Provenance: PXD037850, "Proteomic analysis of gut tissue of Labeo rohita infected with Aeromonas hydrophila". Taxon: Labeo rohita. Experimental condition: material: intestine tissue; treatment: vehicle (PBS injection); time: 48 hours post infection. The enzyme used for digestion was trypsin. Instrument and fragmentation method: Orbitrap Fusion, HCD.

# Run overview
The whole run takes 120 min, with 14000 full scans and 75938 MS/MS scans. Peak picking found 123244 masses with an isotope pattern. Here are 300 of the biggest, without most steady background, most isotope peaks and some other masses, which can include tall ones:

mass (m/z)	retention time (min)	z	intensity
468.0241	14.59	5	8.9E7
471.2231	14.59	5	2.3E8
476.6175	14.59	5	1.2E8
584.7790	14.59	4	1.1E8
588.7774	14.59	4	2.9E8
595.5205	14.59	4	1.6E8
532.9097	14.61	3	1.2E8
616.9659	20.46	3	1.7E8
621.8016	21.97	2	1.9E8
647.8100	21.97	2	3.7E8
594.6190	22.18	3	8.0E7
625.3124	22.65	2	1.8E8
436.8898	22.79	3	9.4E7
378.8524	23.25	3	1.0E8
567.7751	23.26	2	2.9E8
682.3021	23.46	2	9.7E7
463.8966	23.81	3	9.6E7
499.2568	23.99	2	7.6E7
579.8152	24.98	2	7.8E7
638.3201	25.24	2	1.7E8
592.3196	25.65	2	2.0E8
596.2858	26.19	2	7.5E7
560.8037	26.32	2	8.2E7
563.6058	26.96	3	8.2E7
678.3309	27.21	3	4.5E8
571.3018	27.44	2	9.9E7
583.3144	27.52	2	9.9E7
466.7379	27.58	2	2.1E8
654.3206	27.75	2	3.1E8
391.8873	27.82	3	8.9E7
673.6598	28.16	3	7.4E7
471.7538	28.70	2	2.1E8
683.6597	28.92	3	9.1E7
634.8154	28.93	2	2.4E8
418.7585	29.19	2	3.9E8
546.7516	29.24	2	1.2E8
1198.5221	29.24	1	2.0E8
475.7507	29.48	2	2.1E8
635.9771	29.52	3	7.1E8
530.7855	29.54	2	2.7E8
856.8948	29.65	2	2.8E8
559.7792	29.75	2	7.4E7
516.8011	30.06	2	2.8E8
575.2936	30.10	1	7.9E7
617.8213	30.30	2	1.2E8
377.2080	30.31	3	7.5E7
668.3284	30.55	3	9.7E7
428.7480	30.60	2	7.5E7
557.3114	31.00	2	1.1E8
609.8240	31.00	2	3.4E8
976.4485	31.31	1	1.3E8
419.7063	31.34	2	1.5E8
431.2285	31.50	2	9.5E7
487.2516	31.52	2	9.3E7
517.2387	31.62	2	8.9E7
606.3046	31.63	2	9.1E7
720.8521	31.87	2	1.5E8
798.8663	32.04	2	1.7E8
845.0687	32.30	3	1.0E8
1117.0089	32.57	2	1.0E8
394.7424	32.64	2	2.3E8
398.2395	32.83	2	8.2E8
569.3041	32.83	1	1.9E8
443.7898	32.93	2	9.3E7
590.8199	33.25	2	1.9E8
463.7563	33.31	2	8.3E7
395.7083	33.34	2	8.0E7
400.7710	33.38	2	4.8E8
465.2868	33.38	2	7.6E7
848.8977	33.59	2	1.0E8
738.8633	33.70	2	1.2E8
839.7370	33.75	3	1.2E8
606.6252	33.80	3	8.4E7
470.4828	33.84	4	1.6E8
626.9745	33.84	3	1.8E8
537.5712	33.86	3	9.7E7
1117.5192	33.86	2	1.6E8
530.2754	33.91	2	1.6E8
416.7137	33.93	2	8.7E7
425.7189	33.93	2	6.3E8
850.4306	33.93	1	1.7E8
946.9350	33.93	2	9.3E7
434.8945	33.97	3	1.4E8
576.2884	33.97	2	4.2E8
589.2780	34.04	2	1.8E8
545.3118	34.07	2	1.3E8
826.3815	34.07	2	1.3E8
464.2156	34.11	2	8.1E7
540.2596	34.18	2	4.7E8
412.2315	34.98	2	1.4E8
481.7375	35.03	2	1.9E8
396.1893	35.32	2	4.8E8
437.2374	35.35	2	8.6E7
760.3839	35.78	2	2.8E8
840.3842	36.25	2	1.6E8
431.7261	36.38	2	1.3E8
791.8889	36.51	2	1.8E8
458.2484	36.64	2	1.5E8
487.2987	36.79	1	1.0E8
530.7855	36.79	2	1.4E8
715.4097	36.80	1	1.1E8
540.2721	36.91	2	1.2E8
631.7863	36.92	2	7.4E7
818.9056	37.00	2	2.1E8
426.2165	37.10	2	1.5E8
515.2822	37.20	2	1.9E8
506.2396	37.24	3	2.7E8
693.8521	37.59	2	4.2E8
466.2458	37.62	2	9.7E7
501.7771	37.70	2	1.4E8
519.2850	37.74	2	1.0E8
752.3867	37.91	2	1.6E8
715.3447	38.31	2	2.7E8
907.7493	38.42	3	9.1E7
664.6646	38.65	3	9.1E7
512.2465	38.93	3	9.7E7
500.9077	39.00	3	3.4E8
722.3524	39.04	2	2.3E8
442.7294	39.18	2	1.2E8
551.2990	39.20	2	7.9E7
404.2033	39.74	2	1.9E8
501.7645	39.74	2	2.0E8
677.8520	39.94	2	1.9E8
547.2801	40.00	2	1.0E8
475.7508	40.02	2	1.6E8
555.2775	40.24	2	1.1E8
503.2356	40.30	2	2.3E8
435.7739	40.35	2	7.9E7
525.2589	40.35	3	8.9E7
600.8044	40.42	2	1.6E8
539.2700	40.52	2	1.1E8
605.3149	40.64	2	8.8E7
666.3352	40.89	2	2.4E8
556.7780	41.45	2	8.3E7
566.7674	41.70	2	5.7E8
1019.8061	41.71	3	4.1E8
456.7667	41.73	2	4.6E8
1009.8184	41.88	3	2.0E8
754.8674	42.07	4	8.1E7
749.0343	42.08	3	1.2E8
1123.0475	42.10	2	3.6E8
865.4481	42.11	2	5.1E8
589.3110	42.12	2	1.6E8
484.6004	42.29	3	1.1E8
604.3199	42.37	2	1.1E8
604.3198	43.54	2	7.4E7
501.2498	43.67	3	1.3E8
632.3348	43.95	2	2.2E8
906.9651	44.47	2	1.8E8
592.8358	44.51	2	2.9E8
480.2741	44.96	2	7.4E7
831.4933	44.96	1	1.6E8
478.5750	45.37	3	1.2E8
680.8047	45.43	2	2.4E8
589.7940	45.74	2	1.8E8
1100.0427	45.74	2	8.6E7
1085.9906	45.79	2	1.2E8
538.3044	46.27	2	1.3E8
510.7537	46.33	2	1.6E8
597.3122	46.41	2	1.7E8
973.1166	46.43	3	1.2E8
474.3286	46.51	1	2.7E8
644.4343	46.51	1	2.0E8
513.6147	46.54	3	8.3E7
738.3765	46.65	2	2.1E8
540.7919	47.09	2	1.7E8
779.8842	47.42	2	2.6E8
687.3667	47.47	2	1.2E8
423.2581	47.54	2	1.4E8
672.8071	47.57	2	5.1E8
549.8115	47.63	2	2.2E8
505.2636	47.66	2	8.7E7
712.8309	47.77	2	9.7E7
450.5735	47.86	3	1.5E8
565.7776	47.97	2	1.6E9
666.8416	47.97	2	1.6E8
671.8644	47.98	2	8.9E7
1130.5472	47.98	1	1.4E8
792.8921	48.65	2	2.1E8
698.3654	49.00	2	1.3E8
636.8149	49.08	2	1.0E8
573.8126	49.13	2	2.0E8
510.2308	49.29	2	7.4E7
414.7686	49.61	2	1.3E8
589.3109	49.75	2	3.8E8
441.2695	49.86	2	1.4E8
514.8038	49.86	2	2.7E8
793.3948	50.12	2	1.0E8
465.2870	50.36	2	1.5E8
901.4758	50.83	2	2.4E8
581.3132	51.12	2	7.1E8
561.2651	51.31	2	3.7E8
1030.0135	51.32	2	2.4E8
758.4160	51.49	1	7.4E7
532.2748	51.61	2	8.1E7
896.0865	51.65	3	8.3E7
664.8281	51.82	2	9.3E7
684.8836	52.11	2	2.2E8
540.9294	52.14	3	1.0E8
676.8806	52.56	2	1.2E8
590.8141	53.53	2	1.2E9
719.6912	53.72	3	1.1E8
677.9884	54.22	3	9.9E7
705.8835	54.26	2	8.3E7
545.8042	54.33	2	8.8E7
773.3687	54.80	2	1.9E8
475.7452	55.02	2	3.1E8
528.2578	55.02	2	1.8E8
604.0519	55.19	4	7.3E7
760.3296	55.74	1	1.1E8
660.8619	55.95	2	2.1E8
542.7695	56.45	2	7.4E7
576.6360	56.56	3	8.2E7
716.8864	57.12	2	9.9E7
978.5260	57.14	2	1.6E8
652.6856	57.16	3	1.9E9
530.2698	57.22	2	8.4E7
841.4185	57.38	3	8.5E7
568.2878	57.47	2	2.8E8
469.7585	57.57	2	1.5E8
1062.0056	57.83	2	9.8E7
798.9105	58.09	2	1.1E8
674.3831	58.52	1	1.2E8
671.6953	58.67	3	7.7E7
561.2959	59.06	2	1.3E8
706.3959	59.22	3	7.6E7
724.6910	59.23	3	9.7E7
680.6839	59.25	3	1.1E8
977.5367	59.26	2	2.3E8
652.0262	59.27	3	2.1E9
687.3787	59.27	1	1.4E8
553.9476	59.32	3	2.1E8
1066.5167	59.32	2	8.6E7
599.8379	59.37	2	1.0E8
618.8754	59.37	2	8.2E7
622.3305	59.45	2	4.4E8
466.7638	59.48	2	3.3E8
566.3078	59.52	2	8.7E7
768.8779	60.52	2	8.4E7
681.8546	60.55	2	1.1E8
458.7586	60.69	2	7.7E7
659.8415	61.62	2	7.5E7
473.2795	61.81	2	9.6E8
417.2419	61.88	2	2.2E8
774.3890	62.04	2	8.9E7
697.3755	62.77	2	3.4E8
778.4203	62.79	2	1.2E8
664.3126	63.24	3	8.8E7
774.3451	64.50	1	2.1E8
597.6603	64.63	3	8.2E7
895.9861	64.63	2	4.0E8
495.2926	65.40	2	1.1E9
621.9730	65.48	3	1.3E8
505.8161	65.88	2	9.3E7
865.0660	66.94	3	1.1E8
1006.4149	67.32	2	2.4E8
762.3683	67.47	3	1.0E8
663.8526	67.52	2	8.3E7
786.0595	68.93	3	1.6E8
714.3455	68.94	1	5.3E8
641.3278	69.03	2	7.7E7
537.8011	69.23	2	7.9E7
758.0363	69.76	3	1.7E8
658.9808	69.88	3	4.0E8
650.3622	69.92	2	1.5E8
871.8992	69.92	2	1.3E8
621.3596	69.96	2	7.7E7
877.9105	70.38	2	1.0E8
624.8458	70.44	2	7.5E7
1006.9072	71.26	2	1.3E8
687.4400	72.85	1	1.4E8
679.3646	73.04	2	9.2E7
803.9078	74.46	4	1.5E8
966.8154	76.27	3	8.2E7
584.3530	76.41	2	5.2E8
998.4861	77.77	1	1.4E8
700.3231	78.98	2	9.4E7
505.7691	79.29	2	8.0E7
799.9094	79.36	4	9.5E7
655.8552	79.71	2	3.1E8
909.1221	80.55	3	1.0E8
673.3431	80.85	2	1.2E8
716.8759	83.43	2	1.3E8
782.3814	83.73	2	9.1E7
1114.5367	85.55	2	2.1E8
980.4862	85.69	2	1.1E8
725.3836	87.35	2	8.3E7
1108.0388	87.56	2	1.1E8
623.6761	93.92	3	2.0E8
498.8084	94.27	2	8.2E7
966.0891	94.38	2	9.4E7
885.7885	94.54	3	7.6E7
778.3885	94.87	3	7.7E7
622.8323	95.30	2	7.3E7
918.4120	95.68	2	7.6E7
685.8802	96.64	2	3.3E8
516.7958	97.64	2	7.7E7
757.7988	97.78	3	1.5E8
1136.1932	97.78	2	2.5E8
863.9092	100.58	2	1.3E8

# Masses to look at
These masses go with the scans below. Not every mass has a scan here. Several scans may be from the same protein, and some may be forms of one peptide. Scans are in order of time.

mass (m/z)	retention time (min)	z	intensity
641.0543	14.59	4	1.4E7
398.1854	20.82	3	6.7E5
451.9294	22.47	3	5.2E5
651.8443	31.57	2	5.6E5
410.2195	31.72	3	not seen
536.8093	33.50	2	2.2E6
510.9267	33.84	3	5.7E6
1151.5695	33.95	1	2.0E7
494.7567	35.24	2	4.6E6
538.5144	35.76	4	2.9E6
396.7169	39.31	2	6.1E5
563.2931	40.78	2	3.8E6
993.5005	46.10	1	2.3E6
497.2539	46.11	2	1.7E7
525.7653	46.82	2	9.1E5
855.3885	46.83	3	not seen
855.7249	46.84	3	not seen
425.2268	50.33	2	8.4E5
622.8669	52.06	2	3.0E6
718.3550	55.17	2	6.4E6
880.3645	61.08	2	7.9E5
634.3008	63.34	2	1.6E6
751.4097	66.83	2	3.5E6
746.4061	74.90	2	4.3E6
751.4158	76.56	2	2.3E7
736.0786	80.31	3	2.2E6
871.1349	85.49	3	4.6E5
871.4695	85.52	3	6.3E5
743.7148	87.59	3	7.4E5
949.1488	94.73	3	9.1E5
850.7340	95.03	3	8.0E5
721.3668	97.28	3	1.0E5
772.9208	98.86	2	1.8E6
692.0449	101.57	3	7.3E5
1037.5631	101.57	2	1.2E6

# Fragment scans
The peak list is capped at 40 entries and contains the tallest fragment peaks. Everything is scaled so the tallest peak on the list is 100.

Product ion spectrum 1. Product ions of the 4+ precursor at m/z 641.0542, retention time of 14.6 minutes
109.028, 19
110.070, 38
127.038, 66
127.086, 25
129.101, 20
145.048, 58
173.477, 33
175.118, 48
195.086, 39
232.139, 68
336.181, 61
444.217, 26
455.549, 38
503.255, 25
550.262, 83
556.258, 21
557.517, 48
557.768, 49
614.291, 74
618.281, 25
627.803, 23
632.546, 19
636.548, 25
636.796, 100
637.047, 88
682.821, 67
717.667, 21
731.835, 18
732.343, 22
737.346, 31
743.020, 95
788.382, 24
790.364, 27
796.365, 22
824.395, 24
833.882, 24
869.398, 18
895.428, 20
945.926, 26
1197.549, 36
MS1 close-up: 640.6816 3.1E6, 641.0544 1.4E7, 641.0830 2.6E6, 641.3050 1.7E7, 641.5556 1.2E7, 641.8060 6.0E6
Fragment ions: 175.118 y1 +R; 444.217 y4 +PGD; 336.181 y6²⁺ +AR; 550.262 y11²⁺; 614.291 y12²⁺ +Q; 682.821 y13²⁺ +H; 455.549 y13³⁺; 790.364 y15²⁺ +SQ; 833.882 y16²⁺ +S; 556.258 y16³⁺; 869.398 y17²⁺ +A; 824.395 b7; 895.428 b8 +A; 1197.549 b11 +SSQ; 731.835 b13²⁺ +HQ; 945.926 b18²⁺; 796.365 b23³⁺; 636.548 parent-H2O⁴⁺; 636.796 parent-NH3⁴⁺; 110.070 H immonium; 637.047 parent-NH3⁴⁺ 13C; 732.343 b13²⁺ 13C
Potential peptides:
1. RPEQQGQASSQHQGGQGEARPGDR 90%

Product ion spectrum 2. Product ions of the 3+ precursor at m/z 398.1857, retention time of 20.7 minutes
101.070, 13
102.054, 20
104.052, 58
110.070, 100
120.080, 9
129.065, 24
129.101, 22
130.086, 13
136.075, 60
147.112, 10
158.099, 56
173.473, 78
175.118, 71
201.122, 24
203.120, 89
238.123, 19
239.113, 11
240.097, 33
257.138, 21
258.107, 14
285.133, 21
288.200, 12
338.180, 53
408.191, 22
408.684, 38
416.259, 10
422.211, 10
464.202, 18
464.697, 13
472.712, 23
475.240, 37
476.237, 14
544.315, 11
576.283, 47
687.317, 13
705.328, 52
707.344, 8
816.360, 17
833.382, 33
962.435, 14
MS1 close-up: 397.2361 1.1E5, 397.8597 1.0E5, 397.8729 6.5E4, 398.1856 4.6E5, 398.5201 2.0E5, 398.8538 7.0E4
Fragment ions: 175.118 y1 +R; 338.180 y2 +Y; 475.240 y3 +H; 238.123 y3²⁺; 576.283 y4 +T; 705.328 y5 +E; 833.382 y6 +Q; 962.435 y7 +E; 687.317 y5-H2O; 816.360 y6-NH3; 408.191 y6-H2O²⁺; 408.684 y6-NH3²⁺; 472.712 y7-H2O²⁺; 203.120 a2; 239.113 internal TH; 240.097 internal EQ-H2O; 258.107 internal EQ; 101.070 Q immonium; 102.054 E immonium; 104.052 M immonium; 110.070 H immonium; 136.075 Y immonium
Potential peptides:
1. MVEQETHYR 99%

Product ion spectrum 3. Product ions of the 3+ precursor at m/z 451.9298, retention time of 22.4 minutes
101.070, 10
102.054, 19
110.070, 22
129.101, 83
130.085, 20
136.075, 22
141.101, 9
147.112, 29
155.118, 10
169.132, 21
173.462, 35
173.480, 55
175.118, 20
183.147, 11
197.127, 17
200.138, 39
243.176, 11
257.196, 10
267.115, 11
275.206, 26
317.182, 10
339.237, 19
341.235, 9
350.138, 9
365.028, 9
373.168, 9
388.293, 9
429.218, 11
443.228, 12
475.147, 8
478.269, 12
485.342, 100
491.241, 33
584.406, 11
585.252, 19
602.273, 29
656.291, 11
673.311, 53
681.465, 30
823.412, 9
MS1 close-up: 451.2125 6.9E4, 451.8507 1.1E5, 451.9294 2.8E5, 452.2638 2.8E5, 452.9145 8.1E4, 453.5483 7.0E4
Fragment ions: 147.112 y1 +K; 275.206 y2 +K; 388.293 y3 +L; 485.342 y4 +P; 243.176 y4²⁺; 584.406 y5 +V; 681.465 y6 +P; 341.235 y6²⁺; 373.168 b3 +KED; 602.273 b5 +TQ; 673.311 b6 +A; 129.101 y1-H2O; 130.085 y1-NH3; 257.196 y2-H2O; 585.252 b5-NH3; 656.291 b6-NH3; 169.132 internal PV-CO; 197.127 internal PV; 339.237 internal PLK; 101.070 Q immonium; 102.054 E immonium
Potential peptides:
1. KEDTQAPVPLKK 99%

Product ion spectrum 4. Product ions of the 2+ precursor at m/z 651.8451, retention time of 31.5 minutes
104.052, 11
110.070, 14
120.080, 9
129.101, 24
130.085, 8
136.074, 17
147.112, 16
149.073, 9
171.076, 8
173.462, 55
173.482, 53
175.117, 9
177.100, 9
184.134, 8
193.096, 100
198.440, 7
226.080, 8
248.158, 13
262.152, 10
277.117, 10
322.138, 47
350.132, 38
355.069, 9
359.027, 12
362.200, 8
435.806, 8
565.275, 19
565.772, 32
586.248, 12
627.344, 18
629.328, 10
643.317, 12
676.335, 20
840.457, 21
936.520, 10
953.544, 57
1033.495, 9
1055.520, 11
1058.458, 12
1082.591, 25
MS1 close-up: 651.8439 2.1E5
Fragment ions: 147.112 y1 +K; 248.158 y2 +T; 362.200 y3 +N; 627.344 y6 +PPA; 840.457 y8 +GR; 953.544 y9 +L; 1082.591 y10 +E; 350.132 b2 +[+57.0215]-YE; 676.335 b5 +LGR; 1055.520 b9; 129.101 y1-H2O; 130.085 y1-NH3; 936.520 y9-NH3; 193.096 a1; 322.138 a2; 136.074 Y immonium
Potential peptides:
1. [+57.0215]-YELGRPPANTK 85%

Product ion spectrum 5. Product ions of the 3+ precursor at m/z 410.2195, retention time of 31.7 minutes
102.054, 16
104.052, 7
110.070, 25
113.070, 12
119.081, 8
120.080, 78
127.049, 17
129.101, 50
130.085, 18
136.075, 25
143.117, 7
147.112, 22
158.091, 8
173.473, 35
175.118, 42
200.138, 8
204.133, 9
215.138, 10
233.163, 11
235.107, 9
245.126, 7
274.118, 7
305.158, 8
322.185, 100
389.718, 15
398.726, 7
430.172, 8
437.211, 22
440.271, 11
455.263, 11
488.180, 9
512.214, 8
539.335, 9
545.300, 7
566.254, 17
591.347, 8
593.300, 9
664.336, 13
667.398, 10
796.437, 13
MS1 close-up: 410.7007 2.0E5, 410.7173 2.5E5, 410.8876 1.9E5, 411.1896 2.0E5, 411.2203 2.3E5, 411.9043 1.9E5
Fragment ions: 175.118 y1 +R; 440.271 y3 +HK; 539.335 y4 +V; 667.398 y5 +Q; 796.437 y6 +E; 398.726 y6²⁺; 455.263 y7²⁺ +L; 158.091 y1-NH3; 389.718 y6-H2O²⁺; 102.054 E immonium; 110.070 H immonium; 120.080 F immonium
Potential peptides:
1. GDFLEQVHKR 99%

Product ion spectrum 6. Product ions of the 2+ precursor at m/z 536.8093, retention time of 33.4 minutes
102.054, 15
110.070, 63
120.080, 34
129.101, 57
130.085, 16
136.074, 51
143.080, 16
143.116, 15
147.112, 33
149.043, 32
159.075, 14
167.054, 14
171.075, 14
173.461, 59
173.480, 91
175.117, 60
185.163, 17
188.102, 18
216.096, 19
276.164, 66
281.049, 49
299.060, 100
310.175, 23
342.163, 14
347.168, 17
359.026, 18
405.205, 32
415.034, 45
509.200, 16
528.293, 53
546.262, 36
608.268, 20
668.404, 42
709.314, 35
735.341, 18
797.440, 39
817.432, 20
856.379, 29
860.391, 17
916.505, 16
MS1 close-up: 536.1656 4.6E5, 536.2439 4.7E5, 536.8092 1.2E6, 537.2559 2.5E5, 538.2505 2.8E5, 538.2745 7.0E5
Fragment ions: 175.117 y1 +R; 276.164 y2 +T; 405.205 y3 +E; 817.432 y7; 916.505 y8 +V; 668.404 b6; 797.440 b7 +E; 528.293 parent-NH3²⁺; 102.054 E immonium
Potential peptides:
1. RVALIDETR 99%

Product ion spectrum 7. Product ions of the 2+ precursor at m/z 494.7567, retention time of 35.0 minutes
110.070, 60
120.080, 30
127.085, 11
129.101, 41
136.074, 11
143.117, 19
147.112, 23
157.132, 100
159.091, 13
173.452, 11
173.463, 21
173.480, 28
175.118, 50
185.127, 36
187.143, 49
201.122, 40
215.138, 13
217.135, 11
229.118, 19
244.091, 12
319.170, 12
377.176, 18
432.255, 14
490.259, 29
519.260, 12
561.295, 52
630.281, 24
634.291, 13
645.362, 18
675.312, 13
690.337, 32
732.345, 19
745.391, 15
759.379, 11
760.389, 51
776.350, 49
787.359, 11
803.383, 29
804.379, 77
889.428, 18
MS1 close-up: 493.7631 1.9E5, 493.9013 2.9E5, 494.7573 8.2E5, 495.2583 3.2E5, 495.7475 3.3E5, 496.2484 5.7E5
Fragment ions: 175.118 y1 +R; 377.176 y3 +SD; 490.259 y4 +L; 561.295 y5 +A; 690.337 y6 +E; 804.379 y7 +N; 185.127 b2 +AL; 787.359 y7-NH3; 157.132 a2
Potential peptides:
1. ALNEALSDR 99%

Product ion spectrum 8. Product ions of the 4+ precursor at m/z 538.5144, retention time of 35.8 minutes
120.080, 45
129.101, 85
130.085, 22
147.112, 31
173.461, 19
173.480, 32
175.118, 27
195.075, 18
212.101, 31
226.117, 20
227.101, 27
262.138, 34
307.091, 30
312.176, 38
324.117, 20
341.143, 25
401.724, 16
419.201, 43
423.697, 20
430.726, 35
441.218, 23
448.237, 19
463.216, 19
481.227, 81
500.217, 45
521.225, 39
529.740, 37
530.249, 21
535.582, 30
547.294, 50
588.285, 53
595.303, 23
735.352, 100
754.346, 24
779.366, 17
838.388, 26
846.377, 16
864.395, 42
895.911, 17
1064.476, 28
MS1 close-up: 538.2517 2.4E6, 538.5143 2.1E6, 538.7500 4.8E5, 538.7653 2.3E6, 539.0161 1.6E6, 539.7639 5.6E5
Fragment ions: 147.112 y1 +K; 262.138 y2 +D; 448.237 y4 +SV; 595.303 y5 +F; 838.388 y8 +GGE; 1064.476 y10 +PE; 754.346 y14²⁺; 535.582 y15³⁺ +P; 419.201 b3 +RFD; 547.294 b4 +K; 895.911 b16²⁺; 129.101 y1-H2O; 130.085 y1-NH3; 341.143 internal PEGG; 463.216 internal EFSV; 120.080 F immonium
Potential peptides:
1. RFDKPADEKPEGGEFSVDK 99%

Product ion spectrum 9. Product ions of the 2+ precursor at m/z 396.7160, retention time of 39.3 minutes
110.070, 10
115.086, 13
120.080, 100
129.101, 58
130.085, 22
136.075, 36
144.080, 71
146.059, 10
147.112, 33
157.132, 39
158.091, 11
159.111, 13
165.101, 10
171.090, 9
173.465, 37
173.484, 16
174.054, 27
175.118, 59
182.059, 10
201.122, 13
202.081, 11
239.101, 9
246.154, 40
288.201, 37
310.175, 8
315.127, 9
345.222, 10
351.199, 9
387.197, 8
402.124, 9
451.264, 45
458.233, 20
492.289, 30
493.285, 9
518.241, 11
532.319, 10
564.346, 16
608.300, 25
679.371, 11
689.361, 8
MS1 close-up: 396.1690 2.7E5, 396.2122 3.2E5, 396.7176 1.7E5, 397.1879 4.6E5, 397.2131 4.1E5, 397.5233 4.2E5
Fragment ions: 147.112 y1 +K; 351.199 y3 +GF; 493.285 y5 +AA; 608.300 y6 +D; 129.101 y1-H2O; 130.085 y1-NH3; 157.132 a2; 120.080 F immonium
Potential peptides:
1. ALDAAGFK 95%

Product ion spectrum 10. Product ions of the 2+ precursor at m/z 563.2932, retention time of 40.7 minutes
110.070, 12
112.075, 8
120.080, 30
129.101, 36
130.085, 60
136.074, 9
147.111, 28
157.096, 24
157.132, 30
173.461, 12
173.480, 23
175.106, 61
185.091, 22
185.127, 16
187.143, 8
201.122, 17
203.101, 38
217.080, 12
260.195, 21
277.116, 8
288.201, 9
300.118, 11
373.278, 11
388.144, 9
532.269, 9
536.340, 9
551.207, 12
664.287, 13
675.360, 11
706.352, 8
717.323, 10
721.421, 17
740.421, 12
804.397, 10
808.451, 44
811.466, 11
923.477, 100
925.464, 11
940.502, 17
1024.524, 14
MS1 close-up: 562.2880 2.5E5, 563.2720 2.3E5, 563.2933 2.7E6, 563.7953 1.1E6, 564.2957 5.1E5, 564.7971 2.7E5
Fragment ions: 147.111 y1 +K; 260.195 y2 +L; 721.421 y6; 808.451 y7 +S; 923.477 y8 +D; 1024.524 y9 +T; 203.101 b2 +TT; 129.101 y1-H2O; 130.085 y1-NH3; 185.091 b2-H2O; 300.118 b3-H2O; 175.106 a2; 217.080 internal TD; 136.074 Y immonium
Potential peptides:
1. TTDSGLYQLK 99%

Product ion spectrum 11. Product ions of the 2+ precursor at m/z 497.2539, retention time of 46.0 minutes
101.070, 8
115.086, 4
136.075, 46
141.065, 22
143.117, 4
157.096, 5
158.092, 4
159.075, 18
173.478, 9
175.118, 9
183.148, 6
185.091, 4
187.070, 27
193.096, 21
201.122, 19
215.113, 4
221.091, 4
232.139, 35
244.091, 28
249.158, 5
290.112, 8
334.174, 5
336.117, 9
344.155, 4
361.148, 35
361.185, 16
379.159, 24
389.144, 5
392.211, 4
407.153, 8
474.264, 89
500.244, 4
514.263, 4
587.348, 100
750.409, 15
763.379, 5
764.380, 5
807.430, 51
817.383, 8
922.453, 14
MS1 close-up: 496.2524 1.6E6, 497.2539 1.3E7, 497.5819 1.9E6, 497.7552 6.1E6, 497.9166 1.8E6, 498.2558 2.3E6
Fragment ions: 175.118 y1 +R; 232.139 y2 +G; 474.264 y4 +LE; 587.348 y5 +I; 750.409 y6 +Y; 807.430 y7 +G; 922.453 y8 +D; 187.070 b2 +AD; 244.091 b3 +G; 407.153 b4 +Y; 158.092 y1-NH3; 215.113 y2-NH3; 344.155 y3-NH3; 389.144 b4-H2O; 159.075 a2; 379.159 a4; 193.096 internal GY-CO; 221.091 internal GY; 334.174 internal GYI; 336.117 internal DGY; 136.075 Y immonium
Potential peptides:
1. ADGYILEGR 99%

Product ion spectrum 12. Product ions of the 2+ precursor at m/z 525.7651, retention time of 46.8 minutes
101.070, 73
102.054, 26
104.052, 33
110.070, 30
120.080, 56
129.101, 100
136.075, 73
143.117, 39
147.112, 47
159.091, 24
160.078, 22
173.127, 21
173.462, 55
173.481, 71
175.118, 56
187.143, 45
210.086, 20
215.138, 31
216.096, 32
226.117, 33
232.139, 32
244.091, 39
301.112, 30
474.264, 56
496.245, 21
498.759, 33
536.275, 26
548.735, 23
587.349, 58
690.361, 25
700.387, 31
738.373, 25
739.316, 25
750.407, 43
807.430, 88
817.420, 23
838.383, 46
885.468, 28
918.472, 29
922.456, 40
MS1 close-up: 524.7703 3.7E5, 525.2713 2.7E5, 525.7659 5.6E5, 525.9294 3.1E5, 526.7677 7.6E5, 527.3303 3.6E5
Compared with scan 11, the neutral mass is about 57.02 Da heavier. The peaks in common include scan 11's y1, y2, y4, y5, y6, y7 and y8. Shifted by that mass: that scan's b2 to 244.091, b3 to 301.112.
Fragment ions: 175.118 y1 +R; 232.139 y2 +G; 474.264 y4 +LE; 587.349 y5 +I; 750.407 y6 +Y; 807.430 y7 +G; 922.456 y8 +D; 244.091 b2 +[+57.0215]-AD; 301.112 b3 +G; 101.070 a1; 216.096 a2; 102.054 E immonium; 136.075 Y immonium
Potential peptides:
1. [+57.0215]-ADGYILEGR 85%

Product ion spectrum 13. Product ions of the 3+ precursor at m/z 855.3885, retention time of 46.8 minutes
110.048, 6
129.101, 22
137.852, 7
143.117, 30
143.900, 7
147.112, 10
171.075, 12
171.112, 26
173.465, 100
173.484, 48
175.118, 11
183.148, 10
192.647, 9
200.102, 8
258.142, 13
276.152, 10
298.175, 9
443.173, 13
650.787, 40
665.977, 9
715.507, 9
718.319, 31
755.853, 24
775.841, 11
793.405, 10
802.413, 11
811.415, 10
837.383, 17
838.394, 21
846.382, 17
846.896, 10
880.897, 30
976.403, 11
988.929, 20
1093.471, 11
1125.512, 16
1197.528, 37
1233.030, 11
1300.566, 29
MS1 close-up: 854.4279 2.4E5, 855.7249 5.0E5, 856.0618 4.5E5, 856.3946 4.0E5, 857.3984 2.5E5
Fragment ions: 147.112 y1 +K; 276.152 y2 +E; 718.319 y6; 976.403 y8 +EE; 775.841 y13²⁺; 880.897 y15²⁺ +PL; 988.929 y17²⁺ +SE; 1125.512 y19²⁺ +C[+57.0215]I; 1197.528 y21²⁺ +GS; 1233.030 y22²⁺ +A; 171.112 b2 +VA; 129.101 y1-H2O; 258.142 y2-H2O; 143.117 a2; 443.173 internal PTED
Potential peptides:
1. VAGSC[+57.0215]ISEPLKEDTTEEPTEDEK 90%

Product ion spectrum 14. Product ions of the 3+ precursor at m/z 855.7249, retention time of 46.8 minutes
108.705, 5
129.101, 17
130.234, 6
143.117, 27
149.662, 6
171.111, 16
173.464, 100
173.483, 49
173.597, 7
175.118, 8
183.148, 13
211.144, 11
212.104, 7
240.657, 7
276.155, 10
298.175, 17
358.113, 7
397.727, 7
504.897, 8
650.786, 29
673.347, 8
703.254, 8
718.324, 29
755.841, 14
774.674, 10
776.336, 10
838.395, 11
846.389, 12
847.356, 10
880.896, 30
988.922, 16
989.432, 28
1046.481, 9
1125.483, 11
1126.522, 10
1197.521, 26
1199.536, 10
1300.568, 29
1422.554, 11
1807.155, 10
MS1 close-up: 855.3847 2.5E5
Fragment ions: 276.155 y2 +EK; 718.324 y6; 847.356 y7 +E; 1422.554 y12; 880.896 y15²⁺ +PLK; 988.922 y17²⁺ +SE; 1125.483 y19²⁺ +C[+57.0215]I; 1197.521 y21²⁺ +GS; 171.111 b2 +VA; 129.101 y1-H2O; 143.117 a2; 989.432 y17²⁺ 13C
Potential peptides:
1. VAGSC[+57.0215]ISEPLKEDTTEEPTEDEK isolated at M+1 90%

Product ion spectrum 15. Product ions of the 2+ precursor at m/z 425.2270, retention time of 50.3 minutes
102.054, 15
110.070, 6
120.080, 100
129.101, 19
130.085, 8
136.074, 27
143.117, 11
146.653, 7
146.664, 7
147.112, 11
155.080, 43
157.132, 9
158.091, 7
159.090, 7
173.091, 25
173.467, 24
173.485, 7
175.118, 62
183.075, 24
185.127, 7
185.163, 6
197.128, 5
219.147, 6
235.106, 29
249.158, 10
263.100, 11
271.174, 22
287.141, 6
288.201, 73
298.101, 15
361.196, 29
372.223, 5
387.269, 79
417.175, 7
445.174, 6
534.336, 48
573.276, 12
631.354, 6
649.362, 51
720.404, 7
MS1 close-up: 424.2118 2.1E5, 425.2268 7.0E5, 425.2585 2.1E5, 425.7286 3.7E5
Fragment ions: 175.118 y1 +R; 288.201 y2 +L; 387.269 y3 +V; 534.336 y4 +F; 649.362 y5 +D; 720.404 y6 +A; 158.091 y1-NH3; 271.174 y2-NH3; 631.354 y5-H2O; 183.075 b2-H2O; 298.101 b3-H2O; 445.174 b4-H2O; 102.054 a1; 173.091 a2; 235.106 internal DF-CO; 263.100 internal DF; 120.080 F immonium
Potential peptides:
1. EADFVLR 99%

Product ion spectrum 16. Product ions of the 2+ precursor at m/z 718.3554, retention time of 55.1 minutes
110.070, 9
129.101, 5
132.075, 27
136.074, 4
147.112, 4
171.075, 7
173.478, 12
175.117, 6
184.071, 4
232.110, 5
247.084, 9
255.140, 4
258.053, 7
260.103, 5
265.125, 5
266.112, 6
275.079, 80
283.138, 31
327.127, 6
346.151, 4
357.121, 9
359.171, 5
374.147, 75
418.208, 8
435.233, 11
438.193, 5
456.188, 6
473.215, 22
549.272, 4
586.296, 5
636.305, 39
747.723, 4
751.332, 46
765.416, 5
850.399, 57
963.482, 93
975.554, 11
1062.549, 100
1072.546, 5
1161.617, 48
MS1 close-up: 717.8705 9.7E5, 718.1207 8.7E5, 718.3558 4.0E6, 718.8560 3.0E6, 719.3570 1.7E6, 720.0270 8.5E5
Fragment ions: 175.117 y1 +R; 435.233 y3 +PY; 549.272 y4 +N; 636.305 y5 +S; 751.332 y6 +D; 850.399 y7 +V; 963.482 y8 +L; 1062.549 y9 +V; 1161.617 y10 +V; 275.079 b2 +NC[+57.0215]; 374.147 b3 +V; 473.215 b4 +V; 586.296 b5 +L; 418.208 y3-NH3; 258.053 b2-NH3; 357.121 b3-NH3; 456.188 b4-NH3; 247.084 a2; 346.151 a3; 232.110 internal C[+57.0215]V-CO; 260.103 internal C[+57.0215]V; 359.171 internal C[+57.0215]VV; 136.074 Y immonium
Potential peptides:
1. NC[+57.0215]VVLVDSNPYR 99%

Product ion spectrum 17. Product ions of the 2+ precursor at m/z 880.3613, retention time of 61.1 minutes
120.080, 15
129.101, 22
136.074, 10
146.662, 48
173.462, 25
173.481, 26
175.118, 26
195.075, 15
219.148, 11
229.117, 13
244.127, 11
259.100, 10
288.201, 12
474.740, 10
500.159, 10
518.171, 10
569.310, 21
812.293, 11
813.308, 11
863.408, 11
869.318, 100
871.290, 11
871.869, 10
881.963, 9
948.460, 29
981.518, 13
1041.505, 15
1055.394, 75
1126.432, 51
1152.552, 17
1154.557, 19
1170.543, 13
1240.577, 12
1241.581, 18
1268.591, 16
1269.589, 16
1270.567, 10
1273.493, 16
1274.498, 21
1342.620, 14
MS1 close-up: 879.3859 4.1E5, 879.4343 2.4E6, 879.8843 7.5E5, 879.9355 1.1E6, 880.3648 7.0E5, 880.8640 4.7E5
Fragment ions: 175.118 y1 +R; 812.293 y6; 869.318 y7 +G; 1055.394 y8 +W; 1126.432 y9 +A; 1273.493 y10 +F; 229.117 b2 +LD; 259.100 internal SGN; 120.080 F immonium; 1274.498 y10 13C
Potential peptides:
1. LDSGNFAWGSEC[+57.0215]C[+57.0215]TR 99%

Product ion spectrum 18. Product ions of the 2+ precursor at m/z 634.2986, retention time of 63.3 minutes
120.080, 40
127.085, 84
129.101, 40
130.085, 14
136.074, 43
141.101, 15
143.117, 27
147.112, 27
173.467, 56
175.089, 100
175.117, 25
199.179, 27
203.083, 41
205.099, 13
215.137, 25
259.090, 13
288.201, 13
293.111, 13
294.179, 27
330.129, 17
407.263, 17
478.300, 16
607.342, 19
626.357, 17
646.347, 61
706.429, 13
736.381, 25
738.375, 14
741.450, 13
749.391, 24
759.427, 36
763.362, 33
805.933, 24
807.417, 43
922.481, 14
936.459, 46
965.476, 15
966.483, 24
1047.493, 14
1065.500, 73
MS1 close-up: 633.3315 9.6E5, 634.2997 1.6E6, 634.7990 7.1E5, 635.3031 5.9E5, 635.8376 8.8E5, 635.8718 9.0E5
Fragment ions: 147.112 y1 +K; 294.179 y2 +F; 407.263 y3 +L; 478.300 y4 +A; 607.342 y5 +E; 736.381 y6 +E; 807.417 y7 +A; 936.459 y8 +E; 1065.500 y9 +E; 203.083 b2 +AM; 129.101 y1-H2O; 130.085 y1-NH3; 1047.493 y9-H2O; 175.089 a2; 259.090 internal EE; 330.129 internal EEA; 120.080 F immonium
Potential peptides:
1. AMEEAEEALFK 99%

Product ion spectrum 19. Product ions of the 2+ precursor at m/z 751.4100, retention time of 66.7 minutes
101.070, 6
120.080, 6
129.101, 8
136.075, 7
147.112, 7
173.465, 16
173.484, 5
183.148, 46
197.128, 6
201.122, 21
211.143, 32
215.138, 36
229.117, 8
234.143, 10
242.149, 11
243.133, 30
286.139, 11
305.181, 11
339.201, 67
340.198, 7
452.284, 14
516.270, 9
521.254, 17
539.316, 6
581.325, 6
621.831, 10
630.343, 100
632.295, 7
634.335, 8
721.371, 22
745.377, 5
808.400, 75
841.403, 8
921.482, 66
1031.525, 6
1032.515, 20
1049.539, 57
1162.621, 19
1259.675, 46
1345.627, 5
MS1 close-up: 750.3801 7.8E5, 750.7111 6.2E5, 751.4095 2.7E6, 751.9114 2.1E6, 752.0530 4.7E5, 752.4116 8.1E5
Fragment ions: 147.112 y1 +K; 234.143 y2 +S; 305.181 y3 +A; 521.254 y5 +SE; 634.335 y6 +L; 721.371 y7 +S; 808.400 y8 +S; 921.482 y9 +I; 1049.539 y10 +Q; 1162.621 y11 +L; 1259.675 y12 +P; 630.343 y12²⁺; 243.133 b2 +IE; 581.325 b5 +PLQ; 129.101 y1-H2O; 1031.525 y10-H2O; 1032.515 y10-NH3; 516.270 y10-H2O²⁺; 621.831 y12-NH3²⁺; 215.138 a2; 183.148 internal PL-CO; 201.122 internal IS; 211.143 internal PL; 242.149 internal LQ; 339.201 internal PLQ; 452.284 internal PLQI; 539.316 internal PLQIS; 101.070 Q immonium
Potential peptides:
1. IEPLQISSLSEASK 99%

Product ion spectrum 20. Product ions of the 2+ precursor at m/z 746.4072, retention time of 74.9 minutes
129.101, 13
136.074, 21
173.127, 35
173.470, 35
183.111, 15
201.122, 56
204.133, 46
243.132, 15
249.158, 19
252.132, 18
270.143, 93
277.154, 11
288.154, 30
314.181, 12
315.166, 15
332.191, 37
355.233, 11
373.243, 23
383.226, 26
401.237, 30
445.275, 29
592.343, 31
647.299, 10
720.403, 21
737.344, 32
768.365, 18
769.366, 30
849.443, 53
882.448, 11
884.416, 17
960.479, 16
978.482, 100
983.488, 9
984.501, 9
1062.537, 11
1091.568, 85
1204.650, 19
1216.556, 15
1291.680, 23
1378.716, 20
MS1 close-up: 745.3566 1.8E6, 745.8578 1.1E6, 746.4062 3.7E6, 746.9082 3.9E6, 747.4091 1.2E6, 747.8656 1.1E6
Fragment ions: 204.133 y2 +GK; 332.191 y3 +Q; 445.275 y4 +L; 592.343 y5 +F; 720.403 y6 +Q; 849.443 y7 +E; 978.482 y8 +E; 1091.568 y9 +L; 1204.650 y10 +L; 1291.680 y11 +S; 1378.716 y12 +S; 201.122 b2 +IS; 288.154 b3 +S; 401.237 b4 +L; 129.101 y1-H2O; 314.181 y3-H2O; 315.166 y3-NH3; 960.479 y8-H2O; 183.111 b2-H2O; 270.143 b3-H2O; 383.226 b4-H2O; 882.448 b8-H2O; 173.127 a2; 373.243 a4; 243.132 internal LE
Potential peptides:
1. ISSLLEEQFLQGK 99%

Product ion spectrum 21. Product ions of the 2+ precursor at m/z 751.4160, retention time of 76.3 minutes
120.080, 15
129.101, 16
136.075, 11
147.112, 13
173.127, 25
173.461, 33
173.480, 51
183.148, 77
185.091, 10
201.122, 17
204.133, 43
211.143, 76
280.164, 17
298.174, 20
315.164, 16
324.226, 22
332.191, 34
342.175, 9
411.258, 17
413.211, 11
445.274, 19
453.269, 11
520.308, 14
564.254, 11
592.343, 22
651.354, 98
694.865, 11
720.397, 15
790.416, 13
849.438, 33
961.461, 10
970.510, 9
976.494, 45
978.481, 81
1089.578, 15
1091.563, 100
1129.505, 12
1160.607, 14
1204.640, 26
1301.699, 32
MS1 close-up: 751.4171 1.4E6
Fragment ions: 147.112 y1 +K; 204.133 y2 +G; 332.191 y3 +Q; 445.274 y4 +L; 592.343 y5 +F; 720.397 y6 +Q; 849.438 y7 +E; 978.481 y8 +E; 1091.563 y9 +L; 1204.640 y10 +L; 1301.699 y11 +P; 651.354 y11²⁺; 694.865 y12²⁺ +S; 201.122 b2 +IS; 298.174 b3 +P; 411.258 b4 +L; 129.101 y1-H2O; 315.164 y3-NH3; 961.461 y8-NH3; 280.164 b3-H2O; 173.127 a2; 183.148 internal PL-CO; 185.091 internal SP; 211.143 internal PL; 324.226 internal PLL; 453.269 internal PLLE; 120.080 F immonium
Potential peptides:
1. ISPLLEEQFLQGK 99%

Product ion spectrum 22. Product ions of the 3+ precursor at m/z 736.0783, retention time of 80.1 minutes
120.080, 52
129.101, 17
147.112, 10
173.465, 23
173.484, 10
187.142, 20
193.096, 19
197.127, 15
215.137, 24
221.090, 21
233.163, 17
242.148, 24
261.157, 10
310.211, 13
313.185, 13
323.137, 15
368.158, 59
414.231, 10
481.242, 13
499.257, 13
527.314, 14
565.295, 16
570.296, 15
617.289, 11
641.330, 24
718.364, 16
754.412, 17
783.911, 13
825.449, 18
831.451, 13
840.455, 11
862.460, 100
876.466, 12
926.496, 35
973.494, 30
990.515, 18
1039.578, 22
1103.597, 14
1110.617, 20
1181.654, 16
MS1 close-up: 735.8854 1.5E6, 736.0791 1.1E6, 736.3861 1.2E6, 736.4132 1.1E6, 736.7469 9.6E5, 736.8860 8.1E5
Fragment ions: 147.112 y1 +K; 261.157 y2 +N; 499.257 y4 +HT; 570.296 y5 +A; 641.330 y6 +A; 754.412 y7 +I; 825.449 y8 +A; 926.496 y9 +T; 1039.578 y10 +L; 1110.617 y11 +A; 1181.654 y12 +A; 783.911 y16²⁺; 840.455 y17²⁺ +I; 215.137 b2 +IT; 527.314 b5 +LQA; 129.101 y1-H2O; 831.451 y17-H2O²⁺; 197.127 b2-H2O; 310.211 b3-H2O; 187.142 a2; 1103.597 parent²⁺; 242.148 internal AIG; 313.185 internal LQA; 414.231 internal TLQA
Potential peptides:
1. ITLQAIGAQEAALTAIAAHTNK 99%

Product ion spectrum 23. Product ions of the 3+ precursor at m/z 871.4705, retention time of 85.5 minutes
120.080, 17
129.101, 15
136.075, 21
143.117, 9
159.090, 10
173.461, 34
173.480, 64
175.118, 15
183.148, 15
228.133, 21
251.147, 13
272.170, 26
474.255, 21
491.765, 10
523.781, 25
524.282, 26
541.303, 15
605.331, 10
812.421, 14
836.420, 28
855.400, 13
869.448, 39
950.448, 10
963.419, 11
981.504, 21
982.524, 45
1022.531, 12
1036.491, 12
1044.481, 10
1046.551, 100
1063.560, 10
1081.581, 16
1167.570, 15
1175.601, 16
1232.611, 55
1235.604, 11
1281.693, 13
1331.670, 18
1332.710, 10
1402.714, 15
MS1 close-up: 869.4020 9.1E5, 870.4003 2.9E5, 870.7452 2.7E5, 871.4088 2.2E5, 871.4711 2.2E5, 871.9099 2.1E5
Fragment ions: 175.118 y1 +R; 272.170 y2 +P; 836.420 y7; 1046.551 y9 +PI; 523.781 y9²⁺; 1175.601 y10 +E; 1232.611 y11 +G; 1331.670 y12 +V; 1402.714 y13 +A; 251.147 b2 +LH; 812.421 b7; 869.448 b8 +G; 982.524 b9 +L; 491.765 b9²⁺; 1081.581 b10 +V; 541.303 b10²⁺; 605.331 b11²⁺ +Q; 228.133 internal VQ; 136.075 Y immonium; 524.282 y9²⁺ 13C
Potential peptides:
1. LHYVAVEGLVQAVGEPISSQYVPR isolated at M+1 99%

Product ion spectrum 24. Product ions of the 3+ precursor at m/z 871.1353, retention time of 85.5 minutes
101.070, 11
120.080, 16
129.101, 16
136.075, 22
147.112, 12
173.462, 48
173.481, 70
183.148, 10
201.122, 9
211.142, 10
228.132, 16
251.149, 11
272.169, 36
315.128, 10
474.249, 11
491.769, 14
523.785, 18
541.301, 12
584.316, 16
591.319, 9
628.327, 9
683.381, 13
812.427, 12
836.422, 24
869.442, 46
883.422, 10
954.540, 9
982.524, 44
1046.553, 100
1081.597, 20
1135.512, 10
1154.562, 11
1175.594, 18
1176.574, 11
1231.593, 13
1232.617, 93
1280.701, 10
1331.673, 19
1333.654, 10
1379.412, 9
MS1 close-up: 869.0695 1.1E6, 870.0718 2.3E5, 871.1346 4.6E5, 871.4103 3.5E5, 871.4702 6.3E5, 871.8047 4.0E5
Fragment ions: 272.169 y2 +PR; 836.422 y7; 1046.553 y9 +PI; 523.785 y9²⁺; 1175.594 y10 +E; 1232.617 y11 +G; 1331.673 y12 +V; 251.149 b2 +LH; 584.316 b5 +YVA; 683.381 b6 +V; 812.427 b7 +E; 869.442 b8 +G; 982.524 b9 +L; 491.769 b9²⁺; 1081.597 b10 +V; 541.301 b10²⁺; 1280.701 b12 +QA; 954.540 a9; 183.148 internal PI-CO; 201.122 internal IS; 211.142 internal PI; 228.132 internal VQ; 101.070 Q immonium; 136.075 Y immonium
Potential peptides:
1. LHYVAVEGLVQAVGEPISSQYVPR 99%

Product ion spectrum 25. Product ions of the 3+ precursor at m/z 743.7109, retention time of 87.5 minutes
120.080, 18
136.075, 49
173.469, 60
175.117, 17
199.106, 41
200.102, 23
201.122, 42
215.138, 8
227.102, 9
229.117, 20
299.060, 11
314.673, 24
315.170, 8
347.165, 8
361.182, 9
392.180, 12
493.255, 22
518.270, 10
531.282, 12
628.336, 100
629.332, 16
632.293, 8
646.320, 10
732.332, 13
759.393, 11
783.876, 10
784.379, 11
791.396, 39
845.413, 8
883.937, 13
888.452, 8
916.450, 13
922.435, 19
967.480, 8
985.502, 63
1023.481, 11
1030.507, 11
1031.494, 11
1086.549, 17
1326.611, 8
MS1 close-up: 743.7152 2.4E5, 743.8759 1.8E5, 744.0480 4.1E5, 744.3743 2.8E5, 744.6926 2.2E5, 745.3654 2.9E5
Fragment ions: 518.270 y4; 646.320 y5 +Q; 888.452 y7 +EI; 985.502 y8 +P; 493.255 y8²⁺; 1086.549 y9 +T; 200.102 b2 +AQ; 347.165 b3 +F; 732.332 b6 +QQE; 845.413 b7 +L; 916.450 b8 +A; 1030.507 b9 +N; 967.480 y8-H2O; 120.080 F immonium
Potential peptides:
1. AQFQQELANITPEIQANWK 90%

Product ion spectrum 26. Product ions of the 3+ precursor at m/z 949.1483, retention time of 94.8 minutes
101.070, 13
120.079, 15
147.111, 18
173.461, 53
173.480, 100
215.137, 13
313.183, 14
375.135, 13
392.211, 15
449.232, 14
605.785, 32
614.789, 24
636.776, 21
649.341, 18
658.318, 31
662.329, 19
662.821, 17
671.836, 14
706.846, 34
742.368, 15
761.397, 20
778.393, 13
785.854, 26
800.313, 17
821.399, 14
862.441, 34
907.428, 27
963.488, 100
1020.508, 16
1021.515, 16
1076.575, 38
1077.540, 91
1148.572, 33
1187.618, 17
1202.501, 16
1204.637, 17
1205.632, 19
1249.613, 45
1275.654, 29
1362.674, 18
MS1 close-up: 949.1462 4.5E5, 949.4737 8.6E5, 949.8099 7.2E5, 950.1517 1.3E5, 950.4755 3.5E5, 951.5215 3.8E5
Fragment ions: 147.111 y1 +K; 392.211 y4 +SSA; 449.232 y5 +G; 649.341 y7 +SL; 778.393 y8 +E; 907.428 y9 +E; 1020.508 y10 +L; 1077.540 y11 +G; 1148.572 y12 +A; 1249.613 y13 +T; 313.183 b3 +LAQ; 614.789 b11²⁺; 706.846 b13²⁺ +LA; 742.368 b14²⁺ +A; 605.785 b11-H2O²⁺; 662.329 b12-H2O²⁺; 662.821 b12-NH3²⁺; 215.137 internal TL; 101.070 Q immonium; 1021.515 y10 13C
Potential peptides:
1. LAQQDKAEQDTLAALTAGLEESLGSSAK 99%

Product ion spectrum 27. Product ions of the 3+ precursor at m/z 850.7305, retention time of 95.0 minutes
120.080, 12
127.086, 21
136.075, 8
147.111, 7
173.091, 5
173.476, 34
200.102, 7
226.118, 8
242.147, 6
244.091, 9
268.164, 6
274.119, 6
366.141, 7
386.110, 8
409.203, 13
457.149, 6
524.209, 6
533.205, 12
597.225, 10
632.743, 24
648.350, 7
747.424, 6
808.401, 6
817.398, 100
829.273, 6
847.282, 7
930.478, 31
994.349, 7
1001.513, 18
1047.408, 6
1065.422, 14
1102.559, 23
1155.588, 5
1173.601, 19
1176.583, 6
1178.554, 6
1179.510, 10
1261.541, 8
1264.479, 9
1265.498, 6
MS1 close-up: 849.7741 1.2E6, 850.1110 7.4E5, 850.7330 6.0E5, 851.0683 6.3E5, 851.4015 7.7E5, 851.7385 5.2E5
Fragment ions: 817.398 y7; 409.203 y7²⁺; 930.478 y8 +I; 1001.513 y9 +A; 1102.559 y10 +T; 1173.601 y11 +A; 244.091 b2 +EN; 847.282 b7; 994.349 b8 +F; 1264.479 b11 +AQA; 1155.588 y11-H2O; 386.110 b3-H2O; 457.149 b4-H2O; 829.273 b7-H2O; 173.091 internal AT; 200.102 internal AQ; 120.080 F immonium
Potential peptides:
1. ENC[+57.0215]AENEFAQALATAIPEESLSR 90%

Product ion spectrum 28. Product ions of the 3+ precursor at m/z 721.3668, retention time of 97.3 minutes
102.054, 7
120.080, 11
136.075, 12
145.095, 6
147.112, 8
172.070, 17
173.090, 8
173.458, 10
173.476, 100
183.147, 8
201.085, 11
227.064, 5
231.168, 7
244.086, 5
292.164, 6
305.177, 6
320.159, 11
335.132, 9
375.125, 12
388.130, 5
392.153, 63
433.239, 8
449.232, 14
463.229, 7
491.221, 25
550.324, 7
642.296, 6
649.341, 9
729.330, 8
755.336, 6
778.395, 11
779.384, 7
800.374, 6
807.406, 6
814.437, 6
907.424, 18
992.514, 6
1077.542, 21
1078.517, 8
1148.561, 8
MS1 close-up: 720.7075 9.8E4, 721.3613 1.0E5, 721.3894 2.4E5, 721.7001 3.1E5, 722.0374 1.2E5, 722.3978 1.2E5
Against scan 26, the neutral mass is about 683.34 Da lighter. Shared peaks include scan 26's y1, y5, y7, y8, y9, y11 and y12.
Fragment ions: 147.112 y1 +K; 305.177 y3 +SA; 449.232 y5 +GS; 649.341 y7 +SL; 778.395 y8 +E; 907.424 y9 +E; 1077.542 y11 +GL; 1148.561 y12 +A; 201.085 b2 +AE; 729.330 b7; 800.374 b8 +A; 173.090 a2; 102.054 E immonium
Potential peptides:
1. AEQDTLAALTAGLEESLGSSAK 99%

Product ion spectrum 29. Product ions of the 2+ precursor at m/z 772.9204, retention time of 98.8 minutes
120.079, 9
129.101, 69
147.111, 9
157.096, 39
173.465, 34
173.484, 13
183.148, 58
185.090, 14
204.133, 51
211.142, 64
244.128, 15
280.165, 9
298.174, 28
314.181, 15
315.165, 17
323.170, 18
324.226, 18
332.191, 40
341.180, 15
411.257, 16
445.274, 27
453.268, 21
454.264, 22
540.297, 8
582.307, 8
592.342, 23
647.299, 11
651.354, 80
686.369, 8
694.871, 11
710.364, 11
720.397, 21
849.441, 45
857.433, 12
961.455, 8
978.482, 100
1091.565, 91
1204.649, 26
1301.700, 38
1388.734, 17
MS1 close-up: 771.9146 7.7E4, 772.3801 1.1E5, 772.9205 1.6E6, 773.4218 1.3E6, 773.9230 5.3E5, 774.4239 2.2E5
Relative to scan 21, the neutral mass is about 43.01 Da heavier. Recurring here: that scan's y6, y7, y8, y9, y10, y11, y11²⁺ and y12²⁺. Shifted by that mass: that scan's b2 to 244.128, b3 to 341.180, b4 to 454.264.
Fragment ions: 147.111 y1 +K; 204.133 y2 +G; 332.191 y3 +Q; 445.274 y4 +L; 592.342 y5 +F; 720.397 y6 +Q; 849.441 y7 +E; 978.482 y8 +E; 1091.565 y9 +L; 1204.649 y10 +L; 1301.700 y11 +P; 651.354 y11²⁺; 1388.734 y12 +S; 694.871 y12²⁺; 157.096 b1 +[+43.0058]-I; 244.128 b2 +S; 341.180 b3 +P; 454.264 b4 +L; 314.181 y3-H2O; 315.165 y3-NH3; 961.455 y8-NH3; 323.170 b3-H2O; 129.101 a1; 183.148 internal PL-CO; 185.090 internal SP; 211.142 internal PL; 280.165 internal SPL-H2O; 298.174 internal SPL; 324.226 internal PLL; 411.257 internal SPLL; 453.268 internal PLLE; 582.307 internal PLLEE; 710.364 internal PLLEEQ; 120.079 F immonium
Potential peptides:
1. [+43.0058]-ISPLLEEQFLQGK 85%

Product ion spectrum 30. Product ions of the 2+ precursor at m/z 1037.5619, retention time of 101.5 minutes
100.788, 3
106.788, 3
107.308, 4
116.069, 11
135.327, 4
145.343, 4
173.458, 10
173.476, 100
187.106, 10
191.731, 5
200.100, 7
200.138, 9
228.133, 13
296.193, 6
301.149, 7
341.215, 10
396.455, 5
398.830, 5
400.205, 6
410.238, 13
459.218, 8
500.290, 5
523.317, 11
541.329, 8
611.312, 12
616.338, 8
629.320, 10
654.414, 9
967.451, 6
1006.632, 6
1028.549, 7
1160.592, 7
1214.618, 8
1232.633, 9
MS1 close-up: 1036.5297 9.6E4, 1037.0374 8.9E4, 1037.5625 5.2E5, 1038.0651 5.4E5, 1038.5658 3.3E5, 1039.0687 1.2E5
Fragment ions: 116.069 y1 +P; 187.106 y2 +A; 228.133 b2 +QV; 341.215 b3 +I; 541.329 b5 +SL; 654.414 b6 +L; 410.238 b4-H2O; 523.317 b5-H2O; 200.138 a2; 1028.549 parent-H2O²⁺; 301.149 internal TQA
Potential peptides:
1. QVISLLSAYANAVGLGTTQAP 90%

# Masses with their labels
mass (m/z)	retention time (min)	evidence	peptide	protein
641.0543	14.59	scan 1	RPEQQGQASSQHQGGQGEARPGDR	RING-type E3 ubiquitin transferase (A0A498N0P3)
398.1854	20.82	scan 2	MVEQETHYR	MICOS complex subunit MIC60 (A0A498MV71)
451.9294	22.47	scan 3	KEDTQAPVPLKK	RING-type E3 ubiquitin transferase (A0A498N0P3)
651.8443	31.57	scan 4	[+57.0215]-YELGRPPANTK	40S ribosomal protein S8 (A0ABQ8MXK3)
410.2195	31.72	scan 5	GDFLEQVHKR	RING-type E3 ubiquitin transferase (A0A498N0P3)
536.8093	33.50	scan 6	RVALIDETR	MICOS complex subunit MIC60 (A0A498MV71)
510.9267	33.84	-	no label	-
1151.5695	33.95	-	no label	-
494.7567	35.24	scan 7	ALNEALSDR	MICOS complex subunit MIC60 (A0A498MV71)
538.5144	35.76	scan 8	RFDKPADEKPEGGEFSVDK	RING-type E3 ubiquitin transferase (A0A498N0P3)
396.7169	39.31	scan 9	ALDAAGFK	Calpain-1 catalytic subunit (A0A498MPI7)
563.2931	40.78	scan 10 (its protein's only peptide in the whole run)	TTDSGLYQLK	Immunoglobulin V-set domain-containing protein (A0ABQ8L7U1) (rests on one peptide)
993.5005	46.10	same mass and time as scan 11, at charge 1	ADGYILEGR	40S ribosomal protein S8 (A0ABQ8MXK3)
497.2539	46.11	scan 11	ADGYILEGR	40S ribosomal protein S8 (A0ABQ8MXK3)
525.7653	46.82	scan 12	[+57.0215]-ADGYILEGR	40S ribosomal protein S8 (A0ABQ8MXK3)
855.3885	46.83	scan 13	VAGSC[+57.0215]ISEPLKEDTTEEPTEDEK	Scaffold attachment factor B2-like isoform X1 (A0A498MM88)
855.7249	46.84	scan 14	VAGSC[+57.0215]ISEPLKEDTTEEPTEDEK isolated at M+1	Scaffold attachment factor B2-like isoform X1 (A0A498MM88)
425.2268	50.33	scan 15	EADFVLR	Calpain-1 catalytic subunit (A0A498MPI7)
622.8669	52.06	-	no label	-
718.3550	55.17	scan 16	NC[+57.0215]VVLVDSNPYR	40S ribosomal protein S8 (A0ABQ8MXK3)
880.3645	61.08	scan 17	LDSGNFAWGSEC[+57.0215]C[+57.0215]TR	a variant or close relative of 40S ribosomal protein S8 (A0ABQ8MXK3)
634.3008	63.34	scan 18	AMEEAEEALFK	MICOS complex subunit MIC60 (A0A498MV71)
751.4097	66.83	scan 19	IEPLQISSLSEASK	MICOS complex subunit MIC60 (A0A498MV71)
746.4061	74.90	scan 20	ISSLLEEQFLQGK	a variant or close relative of 40S ribosomal protein S8 (A0ABQ8MXK3)
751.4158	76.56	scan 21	ISPLLEEQFLQGK	40S ribosomal protein S8 (A0ABQ8MXK3)
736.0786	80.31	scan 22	ITLQAIGAQEAALTAIAAHTNK	MICOS complex subunit MIC60 (A0A498MV71)
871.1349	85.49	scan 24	LHYVAVEGLVQAVGEPISSQYVPR	a variant or close relative of RING-type E3 ubiquitin transferase (A0A498N0P3)
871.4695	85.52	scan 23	LHYVAVEGLVQAVGEPISSQYVPR isolated at M+1	a variant or close relative of RING-type E3 ubiquitin transferase (A0A498N0P3)
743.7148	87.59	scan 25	AQFQQELANITPEIQANWK	MICOS complex subunit MIC60 (A0A498MV71)
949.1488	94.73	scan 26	LAQQDKAEQDTLAALTAGLEESLGSSAK	MICOS complex subunit MIC60 (A0A498MV71)
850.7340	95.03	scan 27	ENC[+57.0215]AENEFAQALATAIPEESLSR	MICOS complex subunit MIC60 (A0A498MV71)
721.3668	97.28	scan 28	AEQDTLAALTAGLEESLGSSAK	MICOS complex subunit MIC60 (A0A498MV71)
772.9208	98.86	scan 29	[+43.0058]-ISPLLEEQFLQGK	40S ribosomal protein S8 (A0ABQ8MXK3)
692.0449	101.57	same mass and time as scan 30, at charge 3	QVISLLSAYANAVGLGTTQAP	MICOS complex subunit MIC60 (A0A498MV71)
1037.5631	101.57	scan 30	QVISLLSAYANAVGLGTTQAP	MICOS complex subunit MIC60 (A0A498MV71)

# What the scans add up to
- Scans 1, 3, 5, 8, 23 and 24: 5 peptides of RING-type E3 ubiquitin transferase (ROHU_019747, A0A498N0P3) or of its close relatives.
- Scans 2, 6, 7, 18, 19, 22, 25, 26, 27, 28 and 30: 11 peptides of MICOS complex subunit MIC60 (ROHU_022571, A0A498MV71). These scans cover residues 625-638, 697-746, 766-774, 777-787, 857-875, 1002-1010, 1086-1108, 1129-1137 and 1221-1241 of its 1241 residues.
- Scans 4, 11, 12, 16, 17, 20, 21 and 29: 6 peptides of 40S ribosomal protein S8 (H4Q32_004103, A0ABQ8MXK3) or of its close relatives.
- Scans 9 and 15: 2 peptides of Calpain-1 catalytic subunit (ROHU_006947, A0A498MPI7). These scans cover residues 496-502 and 633-640 of its 820 residues.